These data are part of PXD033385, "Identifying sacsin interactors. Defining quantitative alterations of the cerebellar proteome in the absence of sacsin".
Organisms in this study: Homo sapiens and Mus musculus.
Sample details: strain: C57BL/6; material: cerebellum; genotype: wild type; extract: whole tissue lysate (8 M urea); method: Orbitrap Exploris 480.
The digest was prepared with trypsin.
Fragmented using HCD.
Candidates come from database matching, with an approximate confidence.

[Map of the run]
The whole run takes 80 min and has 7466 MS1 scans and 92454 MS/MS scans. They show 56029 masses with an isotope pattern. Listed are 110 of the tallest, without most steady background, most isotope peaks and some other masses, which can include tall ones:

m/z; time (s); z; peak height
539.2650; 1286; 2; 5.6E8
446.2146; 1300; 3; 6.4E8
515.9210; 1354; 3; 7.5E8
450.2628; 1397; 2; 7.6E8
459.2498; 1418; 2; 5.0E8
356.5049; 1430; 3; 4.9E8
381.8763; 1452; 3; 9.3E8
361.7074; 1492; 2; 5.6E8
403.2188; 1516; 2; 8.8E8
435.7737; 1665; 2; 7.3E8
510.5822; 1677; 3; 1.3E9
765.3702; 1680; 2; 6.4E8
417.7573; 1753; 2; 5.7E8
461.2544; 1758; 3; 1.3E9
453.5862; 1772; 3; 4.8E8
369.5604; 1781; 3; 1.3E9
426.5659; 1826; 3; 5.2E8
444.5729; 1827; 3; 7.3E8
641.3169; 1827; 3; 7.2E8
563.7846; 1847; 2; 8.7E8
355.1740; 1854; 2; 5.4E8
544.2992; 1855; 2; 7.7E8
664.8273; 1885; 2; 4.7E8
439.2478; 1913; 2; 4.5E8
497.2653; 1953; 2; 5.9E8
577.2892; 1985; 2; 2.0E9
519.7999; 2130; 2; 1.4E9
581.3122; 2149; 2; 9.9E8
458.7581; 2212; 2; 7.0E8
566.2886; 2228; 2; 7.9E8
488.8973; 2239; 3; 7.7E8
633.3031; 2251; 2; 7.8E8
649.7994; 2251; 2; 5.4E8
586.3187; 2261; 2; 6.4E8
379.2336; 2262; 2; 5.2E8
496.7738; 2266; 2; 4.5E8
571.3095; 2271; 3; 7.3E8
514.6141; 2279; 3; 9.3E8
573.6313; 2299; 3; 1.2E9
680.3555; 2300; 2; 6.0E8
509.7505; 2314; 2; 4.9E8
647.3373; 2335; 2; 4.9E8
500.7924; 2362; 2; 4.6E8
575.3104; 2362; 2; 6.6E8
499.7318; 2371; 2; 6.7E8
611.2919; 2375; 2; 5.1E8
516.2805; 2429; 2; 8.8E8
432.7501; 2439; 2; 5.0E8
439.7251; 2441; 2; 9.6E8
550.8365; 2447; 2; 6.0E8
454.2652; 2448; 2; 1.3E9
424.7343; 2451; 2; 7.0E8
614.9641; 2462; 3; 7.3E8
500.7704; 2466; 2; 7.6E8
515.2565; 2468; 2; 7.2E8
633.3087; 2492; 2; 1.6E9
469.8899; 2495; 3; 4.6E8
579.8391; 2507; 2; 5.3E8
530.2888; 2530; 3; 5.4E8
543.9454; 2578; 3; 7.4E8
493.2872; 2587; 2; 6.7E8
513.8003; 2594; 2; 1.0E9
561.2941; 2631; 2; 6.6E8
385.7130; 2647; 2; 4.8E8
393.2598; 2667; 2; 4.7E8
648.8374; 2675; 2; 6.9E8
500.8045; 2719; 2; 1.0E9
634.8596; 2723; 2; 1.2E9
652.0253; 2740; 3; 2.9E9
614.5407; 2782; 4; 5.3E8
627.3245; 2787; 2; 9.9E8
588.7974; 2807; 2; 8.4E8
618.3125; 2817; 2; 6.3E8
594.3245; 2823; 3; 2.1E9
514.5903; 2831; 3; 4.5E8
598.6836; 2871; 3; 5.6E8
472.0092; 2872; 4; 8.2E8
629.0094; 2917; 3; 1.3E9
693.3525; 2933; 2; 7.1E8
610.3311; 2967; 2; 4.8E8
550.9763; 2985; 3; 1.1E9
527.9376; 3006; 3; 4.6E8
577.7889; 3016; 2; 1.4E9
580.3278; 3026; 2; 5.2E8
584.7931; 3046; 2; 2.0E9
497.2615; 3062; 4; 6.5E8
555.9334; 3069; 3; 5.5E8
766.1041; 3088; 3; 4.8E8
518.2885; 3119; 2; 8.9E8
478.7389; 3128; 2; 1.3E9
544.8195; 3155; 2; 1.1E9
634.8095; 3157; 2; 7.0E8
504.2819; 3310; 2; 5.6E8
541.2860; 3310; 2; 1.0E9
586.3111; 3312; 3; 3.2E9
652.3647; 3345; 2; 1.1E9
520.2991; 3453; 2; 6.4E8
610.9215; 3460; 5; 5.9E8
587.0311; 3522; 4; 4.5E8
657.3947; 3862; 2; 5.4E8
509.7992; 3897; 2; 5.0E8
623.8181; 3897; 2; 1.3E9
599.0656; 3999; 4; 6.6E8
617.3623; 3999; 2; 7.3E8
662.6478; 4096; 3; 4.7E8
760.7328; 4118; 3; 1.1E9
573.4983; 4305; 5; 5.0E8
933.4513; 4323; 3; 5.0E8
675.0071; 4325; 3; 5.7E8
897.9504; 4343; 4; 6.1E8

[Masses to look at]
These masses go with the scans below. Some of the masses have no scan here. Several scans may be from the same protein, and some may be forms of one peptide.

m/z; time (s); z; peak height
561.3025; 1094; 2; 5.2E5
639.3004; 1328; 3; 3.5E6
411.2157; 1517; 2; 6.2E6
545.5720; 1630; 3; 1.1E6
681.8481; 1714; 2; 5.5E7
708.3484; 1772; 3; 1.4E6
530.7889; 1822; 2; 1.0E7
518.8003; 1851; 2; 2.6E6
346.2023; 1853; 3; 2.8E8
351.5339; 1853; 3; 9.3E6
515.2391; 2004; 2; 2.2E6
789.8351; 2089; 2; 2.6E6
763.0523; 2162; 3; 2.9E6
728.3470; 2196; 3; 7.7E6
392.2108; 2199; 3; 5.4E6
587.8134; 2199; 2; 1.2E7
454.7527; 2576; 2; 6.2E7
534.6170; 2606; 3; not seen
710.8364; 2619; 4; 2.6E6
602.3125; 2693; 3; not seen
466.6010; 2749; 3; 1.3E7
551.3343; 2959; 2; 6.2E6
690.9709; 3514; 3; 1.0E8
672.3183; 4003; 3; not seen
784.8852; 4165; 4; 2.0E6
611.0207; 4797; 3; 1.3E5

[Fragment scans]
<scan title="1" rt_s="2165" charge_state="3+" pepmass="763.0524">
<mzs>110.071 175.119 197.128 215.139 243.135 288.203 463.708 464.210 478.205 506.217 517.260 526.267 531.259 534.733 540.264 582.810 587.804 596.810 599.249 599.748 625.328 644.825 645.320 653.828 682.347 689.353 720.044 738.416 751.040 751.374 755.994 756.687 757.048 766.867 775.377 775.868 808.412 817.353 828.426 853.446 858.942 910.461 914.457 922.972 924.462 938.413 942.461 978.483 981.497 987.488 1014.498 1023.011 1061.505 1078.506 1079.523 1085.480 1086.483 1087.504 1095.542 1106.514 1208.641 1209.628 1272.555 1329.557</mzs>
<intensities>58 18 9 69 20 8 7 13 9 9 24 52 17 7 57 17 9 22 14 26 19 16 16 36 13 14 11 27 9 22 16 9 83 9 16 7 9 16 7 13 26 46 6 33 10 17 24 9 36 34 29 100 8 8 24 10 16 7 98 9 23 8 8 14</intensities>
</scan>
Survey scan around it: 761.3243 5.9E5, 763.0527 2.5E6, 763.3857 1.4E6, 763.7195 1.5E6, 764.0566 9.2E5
Peak assignments: imm(H) at 110.07, y1 at 175.12, a2 at 215.14, b2 at 243.14, b9-H2O 2+ at 531.26, b9 2+ at 540.26, b10-H2O 2+ at 587.80, b10 2+ at 596.81, y5 at 625.33, b11-H2O 2+ at 644.83, b11-NH3 2+ at 645.32, b11 2+ at 653.83, y18 3+ at 682.35, b12 2+ at 689.35, y6 at 738.42, parent-H2O 3+ at 757.05, b14-NH3 2+ at 766.87, b14 2+ at 775.38, y14 2+ at 808.41, b7 at 828.43, y7 at 853.45, y15 2+ at 858.94, y8 at 910.46, y16-NH3 2+ at 914.46, y16 2+ at 922.97, b8-H2O at 924.46, b8 at 942.46, y17-H2O 2+ at 978.48, y9 at 981.50, y17 2+ at 987.49, y18-NH3 2+ at 1014.50, y18 2+ at 1023.01, b9-H2O at 1061.51, y10-NH3 at 1078.51, b9 at 1079.52, y10 at 1095.54, y11 at 1208.64
Suggested sequence: ELAEQTRNHLNAGDITYSVR (very strong, 99%)

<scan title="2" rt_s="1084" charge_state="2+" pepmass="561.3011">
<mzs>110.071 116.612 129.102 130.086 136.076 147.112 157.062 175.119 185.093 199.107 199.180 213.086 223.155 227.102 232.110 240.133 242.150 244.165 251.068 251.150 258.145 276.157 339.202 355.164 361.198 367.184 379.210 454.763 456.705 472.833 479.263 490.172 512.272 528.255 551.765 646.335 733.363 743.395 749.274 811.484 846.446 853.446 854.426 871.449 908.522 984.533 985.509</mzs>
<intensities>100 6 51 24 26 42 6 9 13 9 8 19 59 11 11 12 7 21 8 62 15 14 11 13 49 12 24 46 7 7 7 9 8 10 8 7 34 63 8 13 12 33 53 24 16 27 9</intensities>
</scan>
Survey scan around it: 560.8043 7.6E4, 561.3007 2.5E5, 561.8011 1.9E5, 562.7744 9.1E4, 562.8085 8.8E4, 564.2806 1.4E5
Peak assignments: imm(H) at 110.07, y1-H2O at 129.10, y1-NH3 at 130.09, y1 at 147.11, int. PE-CO at 199.11, a2 at 223.16, int. PE at 227.10, int. LQ at 242.15, b2 at 251.15, y2-H2O at 258.15, y2 at 276.16, int. LQP at 339.20, b3-H2O at 361.20, b6 2+ at 367.18, b3 at 379.21, y5 at 646.34, b6 at 733.36, y6 at 743.40, b7 at 846.45, y7-H2O at 853.45, y7-NH3 at 854.43, y7 at 871.45, y8 at 984.53
Suggested sequence: HLQPEQIEK (very strong, 99%)

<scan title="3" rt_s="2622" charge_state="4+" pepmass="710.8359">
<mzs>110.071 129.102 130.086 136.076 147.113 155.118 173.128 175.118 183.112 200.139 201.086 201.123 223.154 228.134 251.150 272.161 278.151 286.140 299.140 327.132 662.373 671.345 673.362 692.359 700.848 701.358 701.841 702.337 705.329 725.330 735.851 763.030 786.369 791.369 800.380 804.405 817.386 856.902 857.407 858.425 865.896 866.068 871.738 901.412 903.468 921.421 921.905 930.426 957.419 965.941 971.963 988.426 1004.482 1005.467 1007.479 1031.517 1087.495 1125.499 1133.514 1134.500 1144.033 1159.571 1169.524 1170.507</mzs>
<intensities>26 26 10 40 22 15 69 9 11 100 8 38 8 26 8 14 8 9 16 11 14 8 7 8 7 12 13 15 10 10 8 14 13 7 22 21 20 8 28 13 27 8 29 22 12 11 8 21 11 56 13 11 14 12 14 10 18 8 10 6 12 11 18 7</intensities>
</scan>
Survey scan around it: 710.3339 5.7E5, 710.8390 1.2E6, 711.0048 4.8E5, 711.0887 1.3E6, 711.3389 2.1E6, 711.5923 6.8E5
Peak assignments: imm(H) at 110.07, y1-H2O at 129.10, y1-NH3 at 130.09, imm(Y) at 136.08, y1 at 147.11, a2 at 200.14, int. AE at 201.09, int. HL-CO at 223.15, b2 at 228.13, int. HL at 251.15, y2 at 278.15, int. YY-CO at 299.14, int. YY at 327.13, b11 2+ at 701.84, b11 2+ iso1 at 702.34, y18 3+ at 725.33, y19 3+ at 763.03, y20 3+ at 817.39, y14-H2O 2+ at 857.41, b14 2+ at 858.43, y21 3+ at 871.74, y7 at 901.41, y16 2+ at 971.96, y8 at 988.43, y17 2+ at 1007.48, y18 2+ at 1087.50, y9 at 1125.50, y19 2+ at 1144.03
Suggested sequence: NIYYLC[+57.0215]APNRHLAEHSPYYEAMK (very strong, 99%)

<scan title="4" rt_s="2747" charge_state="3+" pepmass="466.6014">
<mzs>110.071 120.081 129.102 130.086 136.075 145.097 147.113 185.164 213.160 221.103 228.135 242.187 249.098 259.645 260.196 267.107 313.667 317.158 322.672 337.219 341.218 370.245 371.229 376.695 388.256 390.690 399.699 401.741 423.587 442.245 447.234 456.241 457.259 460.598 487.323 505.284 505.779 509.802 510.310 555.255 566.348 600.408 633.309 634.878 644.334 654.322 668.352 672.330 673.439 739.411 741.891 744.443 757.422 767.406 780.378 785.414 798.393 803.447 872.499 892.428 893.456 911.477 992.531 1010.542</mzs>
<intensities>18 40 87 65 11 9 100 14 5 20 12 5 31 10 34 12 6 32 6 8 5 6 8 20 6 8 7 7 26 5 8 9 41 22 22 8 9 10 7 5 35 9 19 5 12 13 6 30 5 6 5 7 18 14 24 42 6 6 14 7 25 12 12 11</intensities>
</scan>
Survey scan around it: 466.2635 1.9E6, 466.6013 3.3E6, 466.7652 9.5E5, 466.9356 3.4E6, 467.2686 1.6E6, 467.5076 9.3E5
Peak assignments: imm(H) at 110.07, imm(F) at 120.08, y1-H2O at 129.10, y1-NH3 at 130.09, y1 at 147.11, int. LV-CO at 185.16, int. LV at 213.16, int. VQ at 228.14, y2-H2O at 242.19, b2-H2O at 249.10, b4-H2O 2+ at 259.65, y2 at 260.20, b2 at 267.11, b5-H2O 2+ at 317.16, int. LVQ at 341.22, y3-H2O at 370.25, y3-NH3 at 371.23, y3 at 388.26, b6-H2O 2+ at 390.69, b6 2+ at 399.70, y10 3+ at 423.59, b7-H2O 2+ at 447.23, b7 2+ at 456.24, parent-H2O 3+ at 460.60, y4 at 487.32, b8 2+ at 505.78, y8 2+ at 509.80, y9 2+ at 566.35, y5 at 600.41, b5-H2O at 633.31, y10 2+ at 634.88, b6-H2O at 780.38, b6 at 798.39, b7-H2O at 893.46, b7 at 911.48, b8-H2O at 992.53, b8 at 1010.54
Suggested sequence: EHLRDFLVQIK (very strong, 99%)

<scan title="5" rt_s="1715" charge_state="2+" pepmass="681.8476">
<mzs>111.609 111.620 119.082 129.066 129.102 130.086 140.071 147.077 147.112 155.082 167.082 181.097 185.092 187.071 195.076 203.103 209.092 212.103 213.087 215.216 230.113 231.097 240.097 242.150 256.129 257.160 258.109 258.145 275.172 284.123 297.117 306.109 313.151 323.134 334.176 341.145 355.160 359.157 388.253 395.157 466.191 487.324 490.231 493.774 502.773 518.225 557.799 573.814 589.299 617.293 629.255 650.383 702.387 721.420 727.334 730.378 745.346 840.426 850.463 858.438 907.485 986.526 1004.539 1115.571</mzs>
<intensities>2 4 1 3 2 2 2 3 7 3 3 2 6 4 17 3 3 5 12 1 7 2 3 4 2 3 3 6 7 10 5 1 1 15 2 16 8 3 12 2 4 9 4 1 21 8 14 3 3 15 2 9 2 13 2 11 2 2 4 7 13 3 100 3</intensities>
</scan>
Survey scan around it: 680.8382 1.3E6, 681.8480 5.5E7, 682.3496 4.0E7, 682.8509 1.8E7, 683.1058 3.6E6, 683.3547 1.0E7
Peak assignments: y1-H2O at 129.10, y1-NH3 at 130.09, y1 at 147.11, int. PG at 155.08, int. GE at 187.07, a2 at 203.10, int. TQ-H2O at 212.10, b2-H2O at 213.09, int. TQ at 230.11, b2 at 231.10, int. GEA-H2O at 240.10, int. IQ at 242.15, y2-H2O at 257.16, int. GEA at 258.11, y2-NH3 at 258.15, y2 at 275.17, int. PGE at 284.12, int. AYV at 334.18, b3-H2O at 341.15, int. PGEA at 355.16, b3 at 359.16, y3 at 388.25, y4 at 487.32, y9 2+ at 502.77, int. PGEAY at 518.23, y10-H2O 2+ at 557.80, int. PGEAYV at 617.29, y5 at 650.38, y6 at 721.42, y7 at 850.46, y8 at 907.49, y9-H2O at 986.53, y9 at 1004.54, y10-NH3 at 1115.57
Suggested sequence: ETQPGEAYVIQK (very strong, 99%)

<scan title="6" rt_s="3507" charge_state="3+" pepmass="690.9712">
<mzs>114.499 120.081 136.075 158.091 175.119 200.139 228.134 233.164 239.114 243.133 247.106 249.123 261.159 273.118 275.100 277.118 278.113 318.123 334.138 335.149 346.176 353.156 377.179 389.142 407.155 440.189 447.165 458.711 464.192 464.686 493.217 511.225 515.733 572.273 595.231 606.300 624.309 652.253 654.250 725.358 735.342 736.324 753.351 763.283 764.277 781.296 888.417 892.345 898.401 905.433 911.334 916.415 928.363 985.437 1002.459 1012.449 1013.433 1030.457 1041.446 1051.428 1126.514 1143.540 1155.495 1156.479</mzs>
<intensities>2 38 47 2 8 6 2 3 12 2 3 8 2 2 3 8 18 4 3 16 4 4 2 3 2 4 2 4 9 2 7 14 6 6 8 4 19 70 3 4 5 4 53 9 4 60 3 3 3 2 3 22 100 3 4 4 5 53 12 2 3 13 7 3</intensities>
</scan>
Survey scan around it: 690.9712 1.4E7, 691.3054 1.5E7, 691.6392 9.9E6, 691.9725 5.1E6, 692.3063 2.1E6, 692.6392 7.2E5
Peak assignments: imm(F) at 120.08, imm(Y) at 136.08, y1-NH3 at 158.09, y1 at 175.12, int. NI-CO at 200.14, int. NI at 228.13, int. IF-CO at 233.16, b2 at 239.11, int. LE at 243.13, int. FE-CO at 249.12, int. IF at 261.16, int. NSA at 273.12, int. FE at 277.12, int. YN at 278.11, y2-NH3 at 318.12, int. FEG at 334.14, y2 at 335.15, b3 at 353.16, b7 2+ at 377.18, int. EYN-H2O at 389.14, int. EYN at 407.16, b4 at 440.19, y3-NH3 at 447.17, b8 2+ at 458.71, y3 at 464.19, y7 2+ at 464.69, b5-H2O at 493.22, b5 at 511.23, b9 2+ at 515.73, b10 2+ at 572.27, y4 at 595.23, b6-H2O at 606.30, b6 at 624.31, y5 at 652.25, a7 at 725.36, b7-H2O at 735.34, b7-NH3 at 736.32, b7 at 753.35, y6-H2O at 763.28, y6 at 781.30, a8 at 888.42, b8-H2O at 898.40, y7-NH3 at 911.33, b8 at 916.42, y7 at 928.36, y16 2+ at 985.44, a9 at 1002.46, b9-H2O at 1012.45, b9-NH3 at 1013.43, b9 at 1030.46, y8 at 1041.45, b10-NH3 at 1126.51, b10 at 1143.54, y9 at 1155.50
Suggested sequence: THNSALEYNIFEGMEC[+57.0215]R (very strong, 99%)

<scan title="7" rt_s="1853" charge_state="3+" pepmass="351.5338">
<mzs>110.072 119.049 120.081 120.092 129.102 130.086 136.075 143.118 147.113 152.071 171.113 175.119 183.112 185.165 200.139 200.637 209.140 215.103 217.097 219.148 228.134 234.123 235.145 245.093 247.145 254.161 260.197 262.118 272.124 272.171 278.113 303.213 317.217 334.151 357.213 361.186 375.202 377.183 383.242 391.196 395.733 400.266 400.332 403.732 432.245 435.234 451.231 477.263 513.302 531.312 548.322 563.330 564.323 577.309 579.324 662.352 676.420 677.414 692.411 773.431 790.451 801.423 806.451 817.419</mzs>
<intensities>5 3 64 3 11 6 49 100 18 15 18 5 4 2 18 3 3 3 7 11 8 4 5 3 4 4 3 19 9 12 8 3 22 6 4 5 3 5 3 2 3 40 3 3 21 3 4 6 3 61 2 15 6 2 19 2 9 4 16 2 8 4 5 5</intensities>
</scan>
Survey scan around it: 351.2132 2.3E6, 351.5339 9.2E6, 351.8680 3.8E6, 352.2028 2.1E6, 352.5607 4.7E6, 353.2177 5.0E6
Peak assignments: none
Suggested sequence: no peptide assigned

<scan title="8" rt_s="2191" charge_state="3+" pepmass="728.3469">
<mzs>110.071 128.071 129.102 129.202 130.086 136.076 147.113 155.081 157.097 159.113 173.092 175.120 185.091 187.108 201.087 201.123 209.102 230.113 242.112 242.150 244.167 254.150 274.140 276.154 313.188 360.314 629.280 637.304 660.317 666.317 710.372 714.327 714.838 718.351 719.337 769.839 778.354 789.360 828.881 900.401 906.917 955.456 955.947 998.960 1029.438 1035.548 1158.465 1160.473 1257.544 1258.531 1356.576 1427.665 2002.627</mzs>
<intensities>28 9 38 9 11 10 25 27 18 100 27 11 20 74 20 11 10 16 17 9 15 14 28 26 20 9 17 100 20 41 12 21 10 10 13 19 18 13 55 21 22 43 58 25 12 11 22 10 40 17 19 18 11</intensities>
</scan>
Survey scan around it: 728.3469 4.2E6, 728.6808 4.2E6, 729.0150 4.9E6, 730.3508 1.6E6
Peak assignments: imm(H) at 110.07, y1-H2O at 129.10, y1-NH3 at 130.09, y1 at 147.11, int. PG at 155.08, int. GV at 157.10, a2 at 159.11, int. SP at 185.09, b2 at 187.11, int. VT at 201.12, int. TQ at 230.11, int. SPG at 242.11, int. PGV at 254.15, b3 at 274.14, y2 at 276.15, y11 2+ at 629.28, y18 3+ at 637.30, y6 at 660.32, y19 3+ at 666.32, y13 2+ at 714.33, y14-NH3 2+ at 769.84, y14 2+ at 778.35, b16-NH3 2+ at 789.36, y15 2+ at 828.88, y8 at 900.40, y17 2+ at 906.92, y18 2+ at 955.46, y19 2+ at 998.96, y9 at 1029.44, y10 at 1158.47, y11 at 1257.54, y13 at 1427.67
Suggested sequence: SVSPGVTQAVVEEHCASPEEK (very strong, 99%)

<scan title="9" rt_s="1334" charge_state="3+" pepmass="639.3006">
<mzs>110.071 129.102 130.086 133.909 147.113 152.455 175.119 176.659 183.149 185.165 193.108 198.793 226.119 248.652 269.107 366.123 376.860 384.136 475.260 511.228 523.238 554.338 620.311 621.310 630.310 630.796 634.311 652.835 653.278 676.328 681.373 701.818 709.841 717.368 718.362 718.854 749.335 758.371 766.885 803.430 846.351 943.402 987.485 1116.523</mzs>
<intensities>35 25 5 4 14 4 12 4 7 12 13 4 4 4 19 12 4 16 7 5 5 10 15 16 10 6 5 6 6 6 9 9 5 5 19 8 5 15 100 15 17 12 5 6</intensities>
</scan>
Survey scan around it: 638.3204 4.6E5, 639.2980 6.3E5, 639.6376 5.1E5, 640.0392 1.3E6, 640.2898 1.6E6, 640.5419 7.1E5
Peak assignments: imm(H) at 110.07, y1 at 175.12, b2 at 269.11, b3-H2O at 366.12, b3 at 384.14, y11 2+ at 621.31, y6-H2O at 681.37, y13-NH3 2+ at 709.84, y13 2+ at 718.36, y14-NH3 2+ at 758.37, y14 2+ at 766.89
Suggested sequence: HMDPPPAPMQDRSPSPR (strong, 90%)

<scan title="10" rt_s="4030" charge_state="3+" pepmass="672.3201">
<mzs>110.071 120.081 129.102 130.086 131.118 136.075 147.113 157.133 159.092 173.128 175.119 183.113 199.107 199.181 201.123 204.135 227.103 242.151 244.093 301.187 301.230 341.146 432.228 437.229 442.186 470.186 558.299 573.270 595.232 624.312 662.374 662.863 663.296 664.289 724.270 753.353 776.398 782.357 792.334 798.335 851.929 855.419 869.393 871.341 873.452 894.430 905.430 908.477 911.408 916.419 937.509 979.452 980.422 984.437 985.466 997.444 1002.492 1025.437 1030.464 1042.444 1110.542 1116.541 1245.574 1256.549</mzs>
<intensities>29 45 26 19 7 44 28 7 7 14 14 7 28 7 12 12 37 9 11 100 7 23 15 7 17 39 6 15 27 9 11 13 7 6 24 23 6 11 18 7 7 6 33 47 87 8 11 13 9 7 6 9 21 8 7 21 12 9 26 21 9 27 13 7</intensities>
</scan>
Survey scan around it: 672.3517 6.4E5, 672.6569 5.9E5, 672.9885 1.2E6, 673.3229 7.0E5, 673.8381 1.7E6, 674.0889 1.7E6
Peak assignments: imm(F) at 120.08, y1-H2O at 129.10, y1-NH3 at 130.09, imm(Y) at 136.08, y1 at 147.11, b2 at 242.15, b5 at 663.30, y5-NH3 at 664.29, y6 at 782.36, b6 at 792.33, y7 at 869.39, b7 at 905.43, y8-H2O at 979.45, y8-NH3 at 980.42, y8 at 997.44, y9 at 1110.54
Suggested sequence: LQEYEEIIQSTEEFEK (very strong, 99%)

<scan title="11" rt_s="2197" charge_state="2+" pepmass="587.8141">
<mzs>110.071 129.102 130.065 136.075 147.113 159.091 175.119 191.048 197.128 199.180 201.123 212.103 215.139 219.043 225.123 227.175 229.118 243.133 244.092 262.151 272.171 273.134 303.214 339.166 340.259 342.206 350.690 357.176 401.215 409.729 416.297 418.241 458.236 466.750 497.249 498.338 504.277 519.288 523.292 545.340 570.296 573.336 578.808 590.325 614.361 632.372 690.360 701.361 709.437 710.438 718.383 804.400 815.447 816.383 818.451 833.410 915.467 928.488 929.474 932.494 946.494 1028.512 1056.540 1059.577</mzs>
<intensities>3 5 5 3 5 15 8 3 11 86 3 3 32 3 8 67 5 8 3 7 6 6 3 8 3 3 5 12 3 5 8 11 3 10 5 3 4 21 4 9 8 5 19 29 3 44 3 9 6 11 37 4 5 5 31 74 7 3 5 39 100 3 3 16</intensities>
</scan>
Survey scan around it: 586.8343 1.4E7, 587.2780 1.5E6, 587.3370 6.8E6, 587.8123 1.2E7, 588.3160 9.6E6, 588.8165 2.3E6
Peak assignments: y1-H2O at 129.10, y1 at 147.11, imm(W) at 159.09, a2 at 215.14, b2-H2O at 225.12, b2 at 243.13, y2 at 303.21, b3-H2O at 339.17, b3 at 357.18, y6-NH3 2+ at 401.22, y6 2+ at 409.73, y3 at 416.30, y7-NH3 2+ at 458.24, y7 2+ at 466.75, y8 2+ at 523.29, y4 at 545.34, parent-H2O 2+ at 578.81, y5-H2O at 614.36, y5 at 632.37, y6 at 818.45, y7-NH3 at 915.47, y7 at 932.49, b8 at 1028.51
Suggested sequence: ELNWSELRK (very strong, 99%)
Probable second peptide in the scan: ILLDQATGVSR/2 at m/z 586.83, with y1 at 175.12, b2 at 227.18, y2 at 262.15, b3 at 340.26, y4 at 418.24, y5 at 519.29, y6 at 590.33, y7 at 718.38, y8 at 833.41, y9 at 946.49, y10 at 1059.58

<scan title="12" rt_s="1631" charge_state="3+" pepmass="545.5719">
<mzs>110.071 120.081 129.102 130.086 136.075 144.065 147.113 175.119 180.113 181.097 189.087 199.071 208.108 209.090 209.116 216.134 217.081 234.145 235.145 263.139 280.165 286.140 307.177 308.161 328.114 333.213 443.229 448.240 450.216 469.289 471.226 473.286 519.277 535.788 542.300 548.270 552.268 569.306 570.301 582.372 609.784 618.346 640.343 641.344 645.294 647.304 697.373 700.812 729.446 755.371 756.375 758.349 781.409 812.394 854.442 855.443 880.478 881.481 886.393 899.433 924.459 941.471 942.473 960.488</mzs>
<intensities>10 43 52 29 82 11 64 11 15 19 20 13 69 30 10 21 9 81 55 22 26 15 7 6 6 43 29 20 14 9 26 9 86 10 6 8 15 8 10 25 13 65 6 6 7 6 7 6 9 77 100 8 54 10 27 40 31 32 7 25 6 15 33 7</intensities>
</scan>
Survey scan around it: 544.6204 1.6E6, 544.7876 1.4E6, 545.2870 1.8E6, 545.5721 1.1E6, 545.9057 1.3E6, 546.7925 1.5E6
Peak assignments: imm(H) at 110.07, imm(F) at 120.08, y1 at 175.12, a2 at 189.09, b2-H2O at 199.07, b2 at 217.08, b3-H2O at 328.11, y8 2+ at 450.22, y4 at 473.29, y10 2+ at 552.27, y11 2+ at 609.78, y12 2+ at 645.29, y6 at 697.37, y13-H2O 2+ at 700.81, y7 at 812.39, y8 at 899.43
Suggested sequence: DTEAN[+0.9840]GFSDSHNALR (strong, 90%)

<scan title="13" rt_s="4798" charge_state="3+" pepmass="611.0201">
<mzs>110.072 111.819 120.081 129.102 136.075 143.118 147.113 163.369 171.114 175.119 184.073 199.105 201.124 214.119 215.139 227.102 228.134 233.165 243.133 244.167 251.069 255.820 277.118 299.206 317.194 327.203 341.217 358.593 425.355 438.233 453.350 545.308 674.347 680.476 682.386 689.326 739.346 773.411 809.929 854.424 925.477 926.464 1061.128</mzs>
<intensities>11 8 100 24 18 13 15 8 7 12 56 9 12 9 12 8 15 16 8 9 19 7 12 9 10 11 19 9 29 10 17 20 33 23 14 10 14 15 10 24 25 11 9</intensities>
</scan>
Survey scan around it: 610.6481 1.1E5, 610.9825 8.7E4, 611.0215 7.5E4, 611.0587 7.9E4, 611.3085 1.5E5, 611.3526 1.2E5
Peak assignments: none
Suggested sequence: not identified

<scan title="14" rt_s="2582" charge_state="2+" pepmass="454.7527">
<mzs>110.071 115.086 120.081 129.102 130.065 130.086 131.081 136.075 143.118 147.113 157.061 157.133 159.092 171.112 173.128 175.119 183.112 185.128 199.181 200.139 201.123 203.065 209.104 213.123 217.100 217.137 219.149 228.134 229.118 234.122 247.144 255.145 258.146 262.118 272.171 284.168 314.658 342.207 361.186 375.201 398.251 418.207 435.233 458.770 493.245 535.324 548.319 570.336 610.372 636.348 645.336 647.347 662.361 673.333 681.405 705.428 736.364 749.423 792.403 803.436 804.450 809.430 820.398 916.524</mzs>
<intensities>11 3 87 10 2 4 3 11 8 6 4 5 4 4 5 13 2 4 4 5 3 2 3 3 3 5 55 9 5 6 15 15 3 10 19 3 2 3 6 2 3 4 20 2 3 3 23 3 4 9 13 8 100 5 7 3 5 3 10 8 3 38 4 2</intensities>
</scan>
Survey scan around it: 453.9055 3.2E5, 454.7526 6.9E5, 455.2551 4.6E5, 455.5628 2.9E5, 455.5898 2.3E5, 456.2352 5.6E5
Peak assignments: imm(F) at 120.08, imm(Y) at 136.08, y1 at 175.12, int. NL-CO at 200.14, a2 at 219.15, int. NL at 228.13, int. FN-CO at 234.12, b2 at 247.14, y2-NH3 at 255.15, int. FN at 262.12, y2 at 272.17, b3 at 361.19, int. FNL at 375.20, y3-NH3 at 418.21, y3 at 435.23, y4 at 548.32, y5-NH3 at 645.34, y5 at 662.36, y6-NH3 at 792.40, y6 at 809.43
Suggested sequence: VFNLYPR (very strong, 99%)

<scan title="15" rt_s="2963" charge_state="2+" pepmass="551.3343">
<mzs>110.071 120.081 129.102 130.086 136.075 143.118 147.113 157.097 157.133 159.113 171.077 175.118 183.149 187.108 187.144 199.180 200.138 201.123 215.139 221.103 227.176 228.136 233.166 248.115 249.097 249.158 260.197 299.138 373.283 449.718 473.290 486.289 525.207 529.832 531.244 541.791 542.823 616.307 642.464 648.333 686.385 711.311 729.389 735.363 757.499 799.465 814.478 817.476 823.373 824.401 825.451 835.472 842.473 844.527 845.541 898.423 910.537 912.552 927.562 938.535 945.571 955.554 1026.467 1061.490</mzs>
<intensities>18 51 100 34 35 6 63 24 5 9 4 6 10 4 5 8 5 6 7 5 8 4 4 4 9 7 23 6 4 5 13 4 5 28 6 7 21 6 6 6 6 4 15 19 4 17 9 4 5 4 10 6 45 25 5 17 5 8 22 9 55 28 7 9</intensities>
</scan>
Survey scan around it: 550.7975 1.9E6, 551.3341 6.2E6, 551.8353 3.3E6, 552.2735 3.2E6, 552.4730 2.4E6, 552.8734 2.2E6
Peak assignments: a1 at 129.10, y1-NH3 at 130.09, y1 at 147.11, b1 at 157.10, int. LL-CO at 199.18, int. LL at 227.18, y2 at 260.20, y3 at 373.28, y8 2+ at 473.29, parent-NH3 2+ at 542.82, b5 at 616.31, y5 at 642.46, b6 at 729.39, y6 at 757.50, a7 at 814.48, b7-NH3 at 825.45, b7 at 842.47, y7 at 844.53, y8-H2O at 927.56, b8-NH3 at 938.54, y8 at 945.57, b8 at 955.55
Suggested sequence: [+43.0058]-ITSDRLLIK (strong, 90%)

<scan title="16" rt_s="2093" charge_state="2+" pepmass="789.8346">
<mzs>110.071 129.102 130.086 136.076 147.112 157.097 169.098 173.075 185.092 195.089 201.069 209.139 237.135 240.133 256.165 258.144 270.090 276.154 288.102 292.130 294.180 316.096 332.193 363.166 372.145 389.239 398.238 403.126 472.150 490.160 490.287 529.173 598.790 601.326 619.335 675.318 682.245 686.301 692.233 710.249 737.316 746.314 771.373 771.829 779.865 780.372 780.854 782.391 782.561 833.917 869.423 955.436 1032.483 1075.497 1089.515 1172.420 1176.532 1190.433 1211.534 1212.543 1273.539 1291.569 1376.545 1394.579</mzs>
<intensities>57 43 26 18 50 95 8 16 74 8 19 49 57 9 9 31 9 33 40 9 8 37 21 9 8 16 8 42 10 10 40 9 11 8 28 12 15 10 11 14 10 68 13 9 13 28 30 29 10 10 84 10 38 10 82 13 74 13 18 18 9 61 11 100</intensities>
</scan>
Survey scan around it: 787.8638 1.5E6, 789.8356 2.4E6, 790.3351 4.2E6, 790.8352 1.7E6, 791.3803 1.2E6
Peak assignments: y1-H2O at 129.10, y1-NH3 at 130.09, imm(Y) at 136.08, y1 at 147.11, a2 at 157.10, int. PC-CO at 173.08, b2 at 185.09, int. PC at 201.07, y2-H2O at 258.14, b3-H2O at 270.09, y2 at 276.15, b3 at 288.10, int. PCD at 316.10, y3 at 389.24, b4 at 403.13, b5-H2O at 472.15, b5 at 490.16, y4 at 490.29, b6-H2O at 529.17, y5-H2O at 601.33, y5 at 619.34, a7 at 682.25, b7-H2O at 692.23, b7 at 710.25, y13-H2O 2+ at 737.32, y13 2+ at 746.31, y6 at 782.39, y7 at 869.42, y8 at 1032.48, y9 at 1089.52, b11-H2O at 1172.42, y10 at 1176.53, b11 at 1190.43, y11-H2O at 1273.54, y11 at 1291.57, y12-H2O at 1376.55, y12 at 1394.58
Suggested sequence: SPCDSGYSYETIEK (very strong, 99%)

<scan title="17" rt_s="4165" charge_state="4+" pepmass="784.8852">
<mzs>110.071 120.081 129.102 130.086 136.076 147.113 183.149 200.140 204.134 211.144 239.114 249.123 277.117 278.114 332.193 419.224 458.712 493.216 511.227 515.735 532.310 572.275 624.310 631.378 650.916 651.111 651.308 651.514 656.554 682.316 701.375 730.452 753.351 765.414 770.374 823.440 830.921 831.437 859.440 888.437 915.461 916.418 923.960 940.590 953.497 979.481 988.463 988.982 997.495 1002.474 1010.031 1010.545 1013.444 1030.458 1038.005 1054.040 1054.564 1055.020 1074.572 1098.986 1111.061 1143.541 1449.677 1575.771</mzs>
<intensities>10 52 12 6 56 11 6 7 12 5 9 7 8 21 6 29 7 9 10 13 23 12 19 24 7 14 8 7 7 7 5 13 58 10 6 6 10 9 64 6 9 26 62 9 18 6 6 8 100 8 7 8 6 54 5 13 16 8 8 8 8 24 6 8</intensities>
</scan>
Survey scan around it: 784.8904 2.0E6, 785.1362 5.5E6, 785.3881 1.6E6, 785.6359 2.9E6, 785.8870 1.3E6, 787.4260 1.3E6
Against scan 6, this peptide measures about 1065.62 Da heavier. Shared peaks include scan 6's b6, b7, b8, b8 2+, b9, b9 2+, b10 and b10 2+. Shifted by that mass, divided by the ion's charge: scan 6's y7 2+ to 997.50 (y18 2+ here).
Peak assignments: imm(H) at 110.07, imm(F) at 120.08, y1-H2O at 129.10, y1-NH3 at 130.09, imm(Y) at 136.08, y1 at 147.11, int. PL-CO at 183.15, y2 at 204.13, int. PL at 211.14, b2 at 239.11, int. FE-CO at 249.12, int. FE at 277.12, int. YN at 278.11, y3 at 332.19, y4 at 419.22, b8 2+ at 458.71, b5-H2O at 493.22, b5 at 511.23, b9 2+ at 515.74, y5 at 532.31, b10 2+ at 572.28, b6 at 624.31, y6 at 631.38, y7 at 730.45, b7 at 753.35, y14 2+ at 765.41, y15 2+ at 830.92, y16 2+ at 859.44, b8 at 916.42, y17 2+ at 923.96, y9 at 940.59, y18-NH3 2+ at 988.98, y18 2+ at 997.50, b9 at 1030.46, y19 2+ at 1054.04, b19 2+ at 1098.99, y20 2+ at 1111.06, b10 at 1143.54
Suggested sequence: THNSALEYNIFEGMEC[+57.0215]RGSPLVVISQGK (very strong, 99%)

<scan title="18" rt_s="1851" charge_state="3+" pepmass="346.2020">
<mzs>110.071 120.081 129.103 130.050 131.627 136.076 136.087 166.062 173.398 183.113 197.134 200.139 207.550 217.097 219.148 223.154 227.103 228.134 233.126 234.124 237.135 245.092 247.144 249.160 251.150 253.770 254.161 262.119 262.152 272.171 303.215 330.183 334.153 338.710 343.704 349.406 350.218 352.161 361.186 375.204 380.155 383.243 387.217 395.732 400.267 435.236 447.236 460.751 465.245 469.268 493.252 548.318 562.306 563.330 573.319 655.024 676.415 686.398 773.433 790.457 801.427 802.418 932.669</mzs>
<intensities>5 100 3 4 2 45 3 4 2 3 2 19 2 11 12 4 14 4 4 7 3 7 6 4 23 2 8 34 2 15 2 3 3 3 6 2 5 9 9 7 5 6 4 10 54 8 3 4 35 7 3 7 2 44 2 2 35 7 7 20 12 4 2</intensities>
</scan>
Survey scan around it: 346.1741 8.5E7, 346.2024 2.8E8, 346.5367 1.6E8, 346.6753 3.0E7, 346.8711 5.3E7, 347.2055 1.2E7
Against scan 14, the neutral mass is about 128.09 Da heavier. Shared peaks include scan 14's b2 and b3. Moved by the same mass: scan 14's y1 to 303.22 (y2 here), y2 to 400.27 (y3 here), y3 to 563.33 (y4 here), y4 to 676.42 (y5 here), y5 to 790.46 (y6 here).
Peak assignments: imm(F) at 120.08, y1-H2O at 129.10, imm(Y) at 136.08, int. NL-CO at 200.14, a2 at 219.15, int. NL at 228.13, int. FN-CO at 234.12, b2 at 247.14, int. PR at 254.16, int. FN at 262.12, y2 at 303.22, y5 2+ at 338.71, b3 at 361.19, int. FNL at 375.20, y3-NH3 at 383.24, y6-NH3 2+ at 387.22, y6 2+ at 395.73, y3 at 400.27, y7-NH3 2+ at 460.75, y7 2+ at 469.27, y4 at 563.33, y5 at 676.42, y6-NH3 at 773.43, y6 at 790.46
Suggested sequence: VFNLYPRK (very strong, 99%)

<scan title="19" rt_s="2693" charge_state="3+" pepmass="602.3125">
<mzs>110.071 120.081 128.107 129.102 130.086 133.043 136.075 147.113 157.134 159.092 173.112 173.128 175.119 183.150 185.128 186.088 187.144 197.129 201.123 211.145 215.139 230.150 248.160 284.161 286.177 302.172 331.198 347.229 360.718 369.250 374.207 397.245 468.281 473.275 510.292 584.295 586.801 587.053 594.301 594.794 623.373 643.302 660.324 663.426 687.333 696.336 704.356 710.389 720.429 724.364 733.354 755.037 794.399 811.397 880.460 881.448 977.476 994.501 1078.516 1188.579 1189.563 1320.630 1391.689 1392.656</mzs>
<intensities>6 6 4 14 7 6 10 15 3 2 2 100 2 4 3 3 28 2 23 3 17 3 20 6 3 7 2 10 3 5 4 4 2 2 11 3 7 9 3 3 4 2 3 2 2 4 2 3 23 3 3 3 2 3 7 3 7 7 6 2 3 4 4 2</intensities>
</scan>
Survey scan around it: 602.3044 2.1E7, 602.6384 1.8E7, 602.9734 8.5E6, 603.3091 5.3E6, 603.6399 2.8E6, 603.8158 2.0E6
Peak assignments: y1-H2O at 129.10, y1-NH3 at 130.09, imm(C(cam)) at 133.04, imm(Y) at 136.08, y1 at 147.11, int. IA-CO at 157.13, a2 at 173.13, int. PL-CO at 183.15, int. IA at 185.13, int. AN at 186.09, int. IT-CO at 187.14, int. IT-H2O at 197.13, b2 at 201.12, int. PL at 211.15, int. IT at 215.14, y2-H2O at 230.15, y2 at 248.16, b3-H2O at 284.16, int. TIA at 286.18, b3 at 302.17, y3 at 347.23, y6 2+ at 360.72, int. PLY at 374.21, b4-H2O at 397.25, b5-H2O at 468.28, int. PLYV at 473.28, y4 at 510.29, y10-H2O 2+ at 594.30, y10-NH3 2+ at 594.79, y5 at 623.37, y11 2+ at 660.32, y12-NH3 2+ at 687.33, b7-H2O at 710.39, y6 at 720.43, b8-NH3 at 794.40, y7 at 880.46, y8-NH3 at 977.48, y8 at 994.50, y10-NH3 at 1188.58
Suggested sequence: SITIANQT[-18.0106]NC[+57.0215]PLYVTK (moderate, 75%); or something else (very weak, 25%)

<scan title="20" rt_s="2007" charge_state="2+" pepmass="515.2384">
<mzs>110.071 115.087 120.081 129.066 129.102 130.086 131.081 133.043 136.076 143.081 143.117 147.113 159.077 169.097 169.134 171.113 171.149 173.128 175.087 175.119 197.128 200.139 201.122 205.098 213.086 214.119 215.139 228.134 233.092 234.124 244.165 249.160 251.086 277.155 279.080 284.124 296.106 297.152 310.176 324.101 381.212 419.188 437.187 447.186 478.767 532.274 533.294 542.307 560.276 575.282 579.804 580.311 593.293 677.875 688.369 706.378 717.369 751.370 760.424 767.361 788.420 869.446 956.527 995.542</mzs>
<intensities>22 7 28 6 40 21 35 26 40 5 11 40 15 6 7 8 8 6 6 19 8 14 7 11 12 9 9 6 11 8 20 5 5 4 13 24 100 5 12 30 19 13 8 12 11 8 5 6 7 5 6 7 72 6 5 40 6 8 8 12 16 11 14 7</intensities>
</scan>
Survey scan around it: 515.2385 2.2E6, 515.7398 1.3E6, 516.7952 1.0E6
Peak assignments: y1-H2O at 129.10, y1-NH3 at 130.09, a1 at 133.04, imm(Y) at 136.08, y1 at 147.11, int. PD at 213.09, int. YL-CO at 249.16, int. YL at 277.16, int. PDA at 284.12, a2 at 296.11, y5 2+ at 297.15, y2 at 310.18, b2 at 324.10, y3 at 381.21, b3 at 437.19, int. PDAY at 447.19, y5-H2O at 575.28, y5 at 593.29, y6-H2O at 688.37, y6 at 706.38, y7 at 869.45
Suggested sequence: C[+57.0215]YLPDAYK (very strong, 99%)

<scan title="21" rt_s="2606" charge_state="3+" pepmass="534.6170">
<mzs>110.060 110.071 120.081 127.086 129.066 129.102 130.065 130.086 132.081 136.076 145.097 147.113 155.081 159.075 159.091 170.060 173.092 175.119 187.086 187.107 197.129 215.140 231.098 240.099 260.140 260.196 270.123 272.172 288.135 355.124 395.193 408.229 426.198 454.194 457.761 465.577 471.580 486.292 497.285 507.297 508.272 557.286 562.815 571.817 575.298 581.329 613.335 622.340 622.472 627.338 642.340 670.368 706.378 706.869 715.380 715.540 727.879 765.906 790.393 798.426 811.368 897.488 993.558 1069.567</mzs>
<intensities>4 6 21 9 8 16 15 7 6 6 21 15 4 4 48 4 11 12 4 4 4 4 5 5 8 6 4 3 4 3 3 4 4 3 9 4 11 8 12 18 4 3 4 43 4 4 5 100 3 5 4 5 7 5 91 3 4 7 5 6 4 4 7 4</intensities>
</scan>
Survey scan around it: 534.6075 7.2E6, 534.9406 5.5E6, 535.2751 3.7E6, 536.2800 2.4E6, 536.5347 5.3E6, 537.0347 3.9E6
Peak assignments: a2 at 145.10, b2-H2O at 155.08, imm(W) at 159.09, b2 at 173.09, y1 at 175.12, int. TE at 231.10, int. TW-CO at 260.14, int. TW-H2O at 270.12, int. TW at 288.14, y6 2+ at 408.23, y7 2+ at 457.76, y8 2+ at 507.30, y9-H2O 2+ at 562.82, y9 2+ at 571.82, y10-H2O 2+ at 613.34, y10 2+ at 622.34, y5-NH3 at 670.37, y11-H2O 2+ at 706.38, y11-NH3 2+ at 706.87, y11 2+ at 715.38, y12 2+ at 765.91, y6-NH3 at 798.43, y7-NH3 at 897.49
Suggested sequence: ATWTEVVQINRER (very strong, 99%)

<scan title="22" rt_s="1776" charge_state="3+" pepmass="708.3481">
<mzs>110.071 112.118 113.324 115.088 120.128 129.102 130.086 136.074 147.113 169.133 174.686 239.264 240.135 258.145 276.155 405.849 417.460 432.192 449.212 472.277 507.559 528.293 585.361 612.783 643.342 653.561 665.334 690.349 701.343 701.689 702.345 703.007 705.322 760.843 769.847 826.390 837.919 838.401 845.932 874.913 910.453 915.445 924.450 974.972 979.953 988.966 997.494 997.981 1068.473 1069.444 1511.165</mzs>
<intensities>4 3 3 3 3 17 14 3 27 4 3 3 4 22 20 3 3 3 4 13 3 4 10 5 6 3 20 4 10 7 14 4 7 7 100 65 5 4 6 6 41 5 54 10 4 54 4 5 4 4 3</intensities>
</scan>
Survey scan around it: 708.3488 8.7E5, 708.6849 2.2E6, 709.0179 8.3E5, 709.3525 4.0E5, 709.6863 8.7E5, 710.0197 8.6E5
Peak assignments: y1-H2O at 129.10, y1-NH3 at 130.09, imm(Y) at 136.07, y1 at 147.11, y2-H2O at 258.15, y2 at 276.16, b3-NH3 at 432.19, b3 at 449.21, y4 at 472.28, y9 2+ at 528.29, y5 at 585.36, b9 2+ at 612.78, y11 2+ at 643.34, y16 3+ at 665.33, parent-H2O 3+ at 702.35, b12-H2O 2+ at 760.84, b12 2+ at 769.85, b13 2+ at 826.39, y14 2+ at 837.92, b14 2+ at 874.91, b15-H2O 2+ at 915.45, b15 2+ at 924.45, b16-H2O 2+ at 979.95, b16 2+ at 988.97, y16 2+ at 997.49, b8 at 1068.47
Suggested sequence: EYRPYETERQADLPVEK (very strong, 99%)

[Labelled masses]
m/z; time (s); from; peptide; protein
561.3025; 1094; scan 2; HLQPEQIEK; Pde1c
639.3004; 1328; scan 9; HMDPPPAPMQDRSPSPR; Map1b
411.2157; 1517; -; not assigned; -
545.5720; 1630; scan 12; DTEAN[+0.9840]GFSDSHNALR; Nup210
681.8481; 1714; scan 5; ETQPGEAYVIQK; Map1b
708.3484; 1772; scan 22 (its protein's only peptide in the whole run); EYRPYETERQADLPVEK; Habp4 (rests on one peptide)
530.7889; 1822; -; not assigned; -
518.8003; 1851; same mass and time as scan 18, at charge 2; VFNLYPRK; Dpysl2
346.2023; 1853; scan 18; VFNLYPRK; Dpysl2
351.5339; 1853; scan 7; not assigned; -
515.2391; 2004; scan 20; C[+57.0215]YLPDAYK; Adgrl3
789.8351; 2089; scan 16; SPCDSGYSYETIEK; Map1b
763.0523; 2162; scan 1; ELAEQTRNHLNAGDITYSVR; Adgrl3
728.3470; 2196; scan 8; SVSPGVTQAVVEEHCASPEEK; Map1b
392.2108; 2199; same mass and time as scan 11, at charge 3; ELNWSELRK; Gpd2
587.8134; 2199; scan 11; ELNWSELRK; Gpd2
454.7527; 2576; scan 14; VFNLYPR; Dpysl2
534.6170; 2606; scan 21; ATWTEVVQINRER; Pde1c
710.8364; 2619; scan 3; NIYYLC[+57.0215]APNRHLAEHSPYYEAMK; Trap1
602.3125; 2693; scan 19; SITIANQT[-18.0106]NC[+57.0215]PLYVTK (uncertain); Dpysl2, if the peptide is right
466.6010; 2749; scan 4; EHLRDFLVQIK; Xpo1
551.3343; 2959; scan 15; [+43.0058]-ITSDRLLIK; Dpysl2 (or a close relative)
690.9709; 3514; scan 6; THNSALEYNIFEGMEC[+57.0215]R; Dpysl2
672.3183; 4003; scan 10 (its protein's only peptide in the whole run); LQEYEEIIQSTEEFEK; Zw10 (rests on one peptide)
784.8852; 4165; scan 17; THNSALEYNIFEGMEC[+57.0215]RGSPLVVISQGK; Dpysl2
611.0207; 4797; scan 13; not assigned; -

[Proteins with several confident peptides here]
- Scans 1 and 20: 2 peptides of Adhesion G protein-coupled receptor L3 (Adgrl3, Q80TS3). These scans cover residues 146-153 and 642-661 of its 1537 residues.
- Scans 2 and 21: 2 peptides of Dual specificity calcium/calmodulin-dependent 3',5'-cyclic nucleotide phosphodiesterase 1C (Pde1c, Q64338). These scans cover residues 18-26 and 508-520 of its 706 residues.
- Scans 5, 8, 9 and 16: 4 peptides of Microtubule-associated protein 1B (Map1b, P14873). These scans cover residues 866-877, 1291-1311, 1911-1924 and 2193-2209 of its 2464 residues.
- Scans 6, 14, 15, 17 and 18: 5 peptides of Dihydropyrimidinase-related protein 2 (Dpysl2, O08553). These scans cover residues 12-20, 391-398 and 424-451 of its 572 residues. 1 of the peptides could also come from a close relative. Scan 19 may belong here too.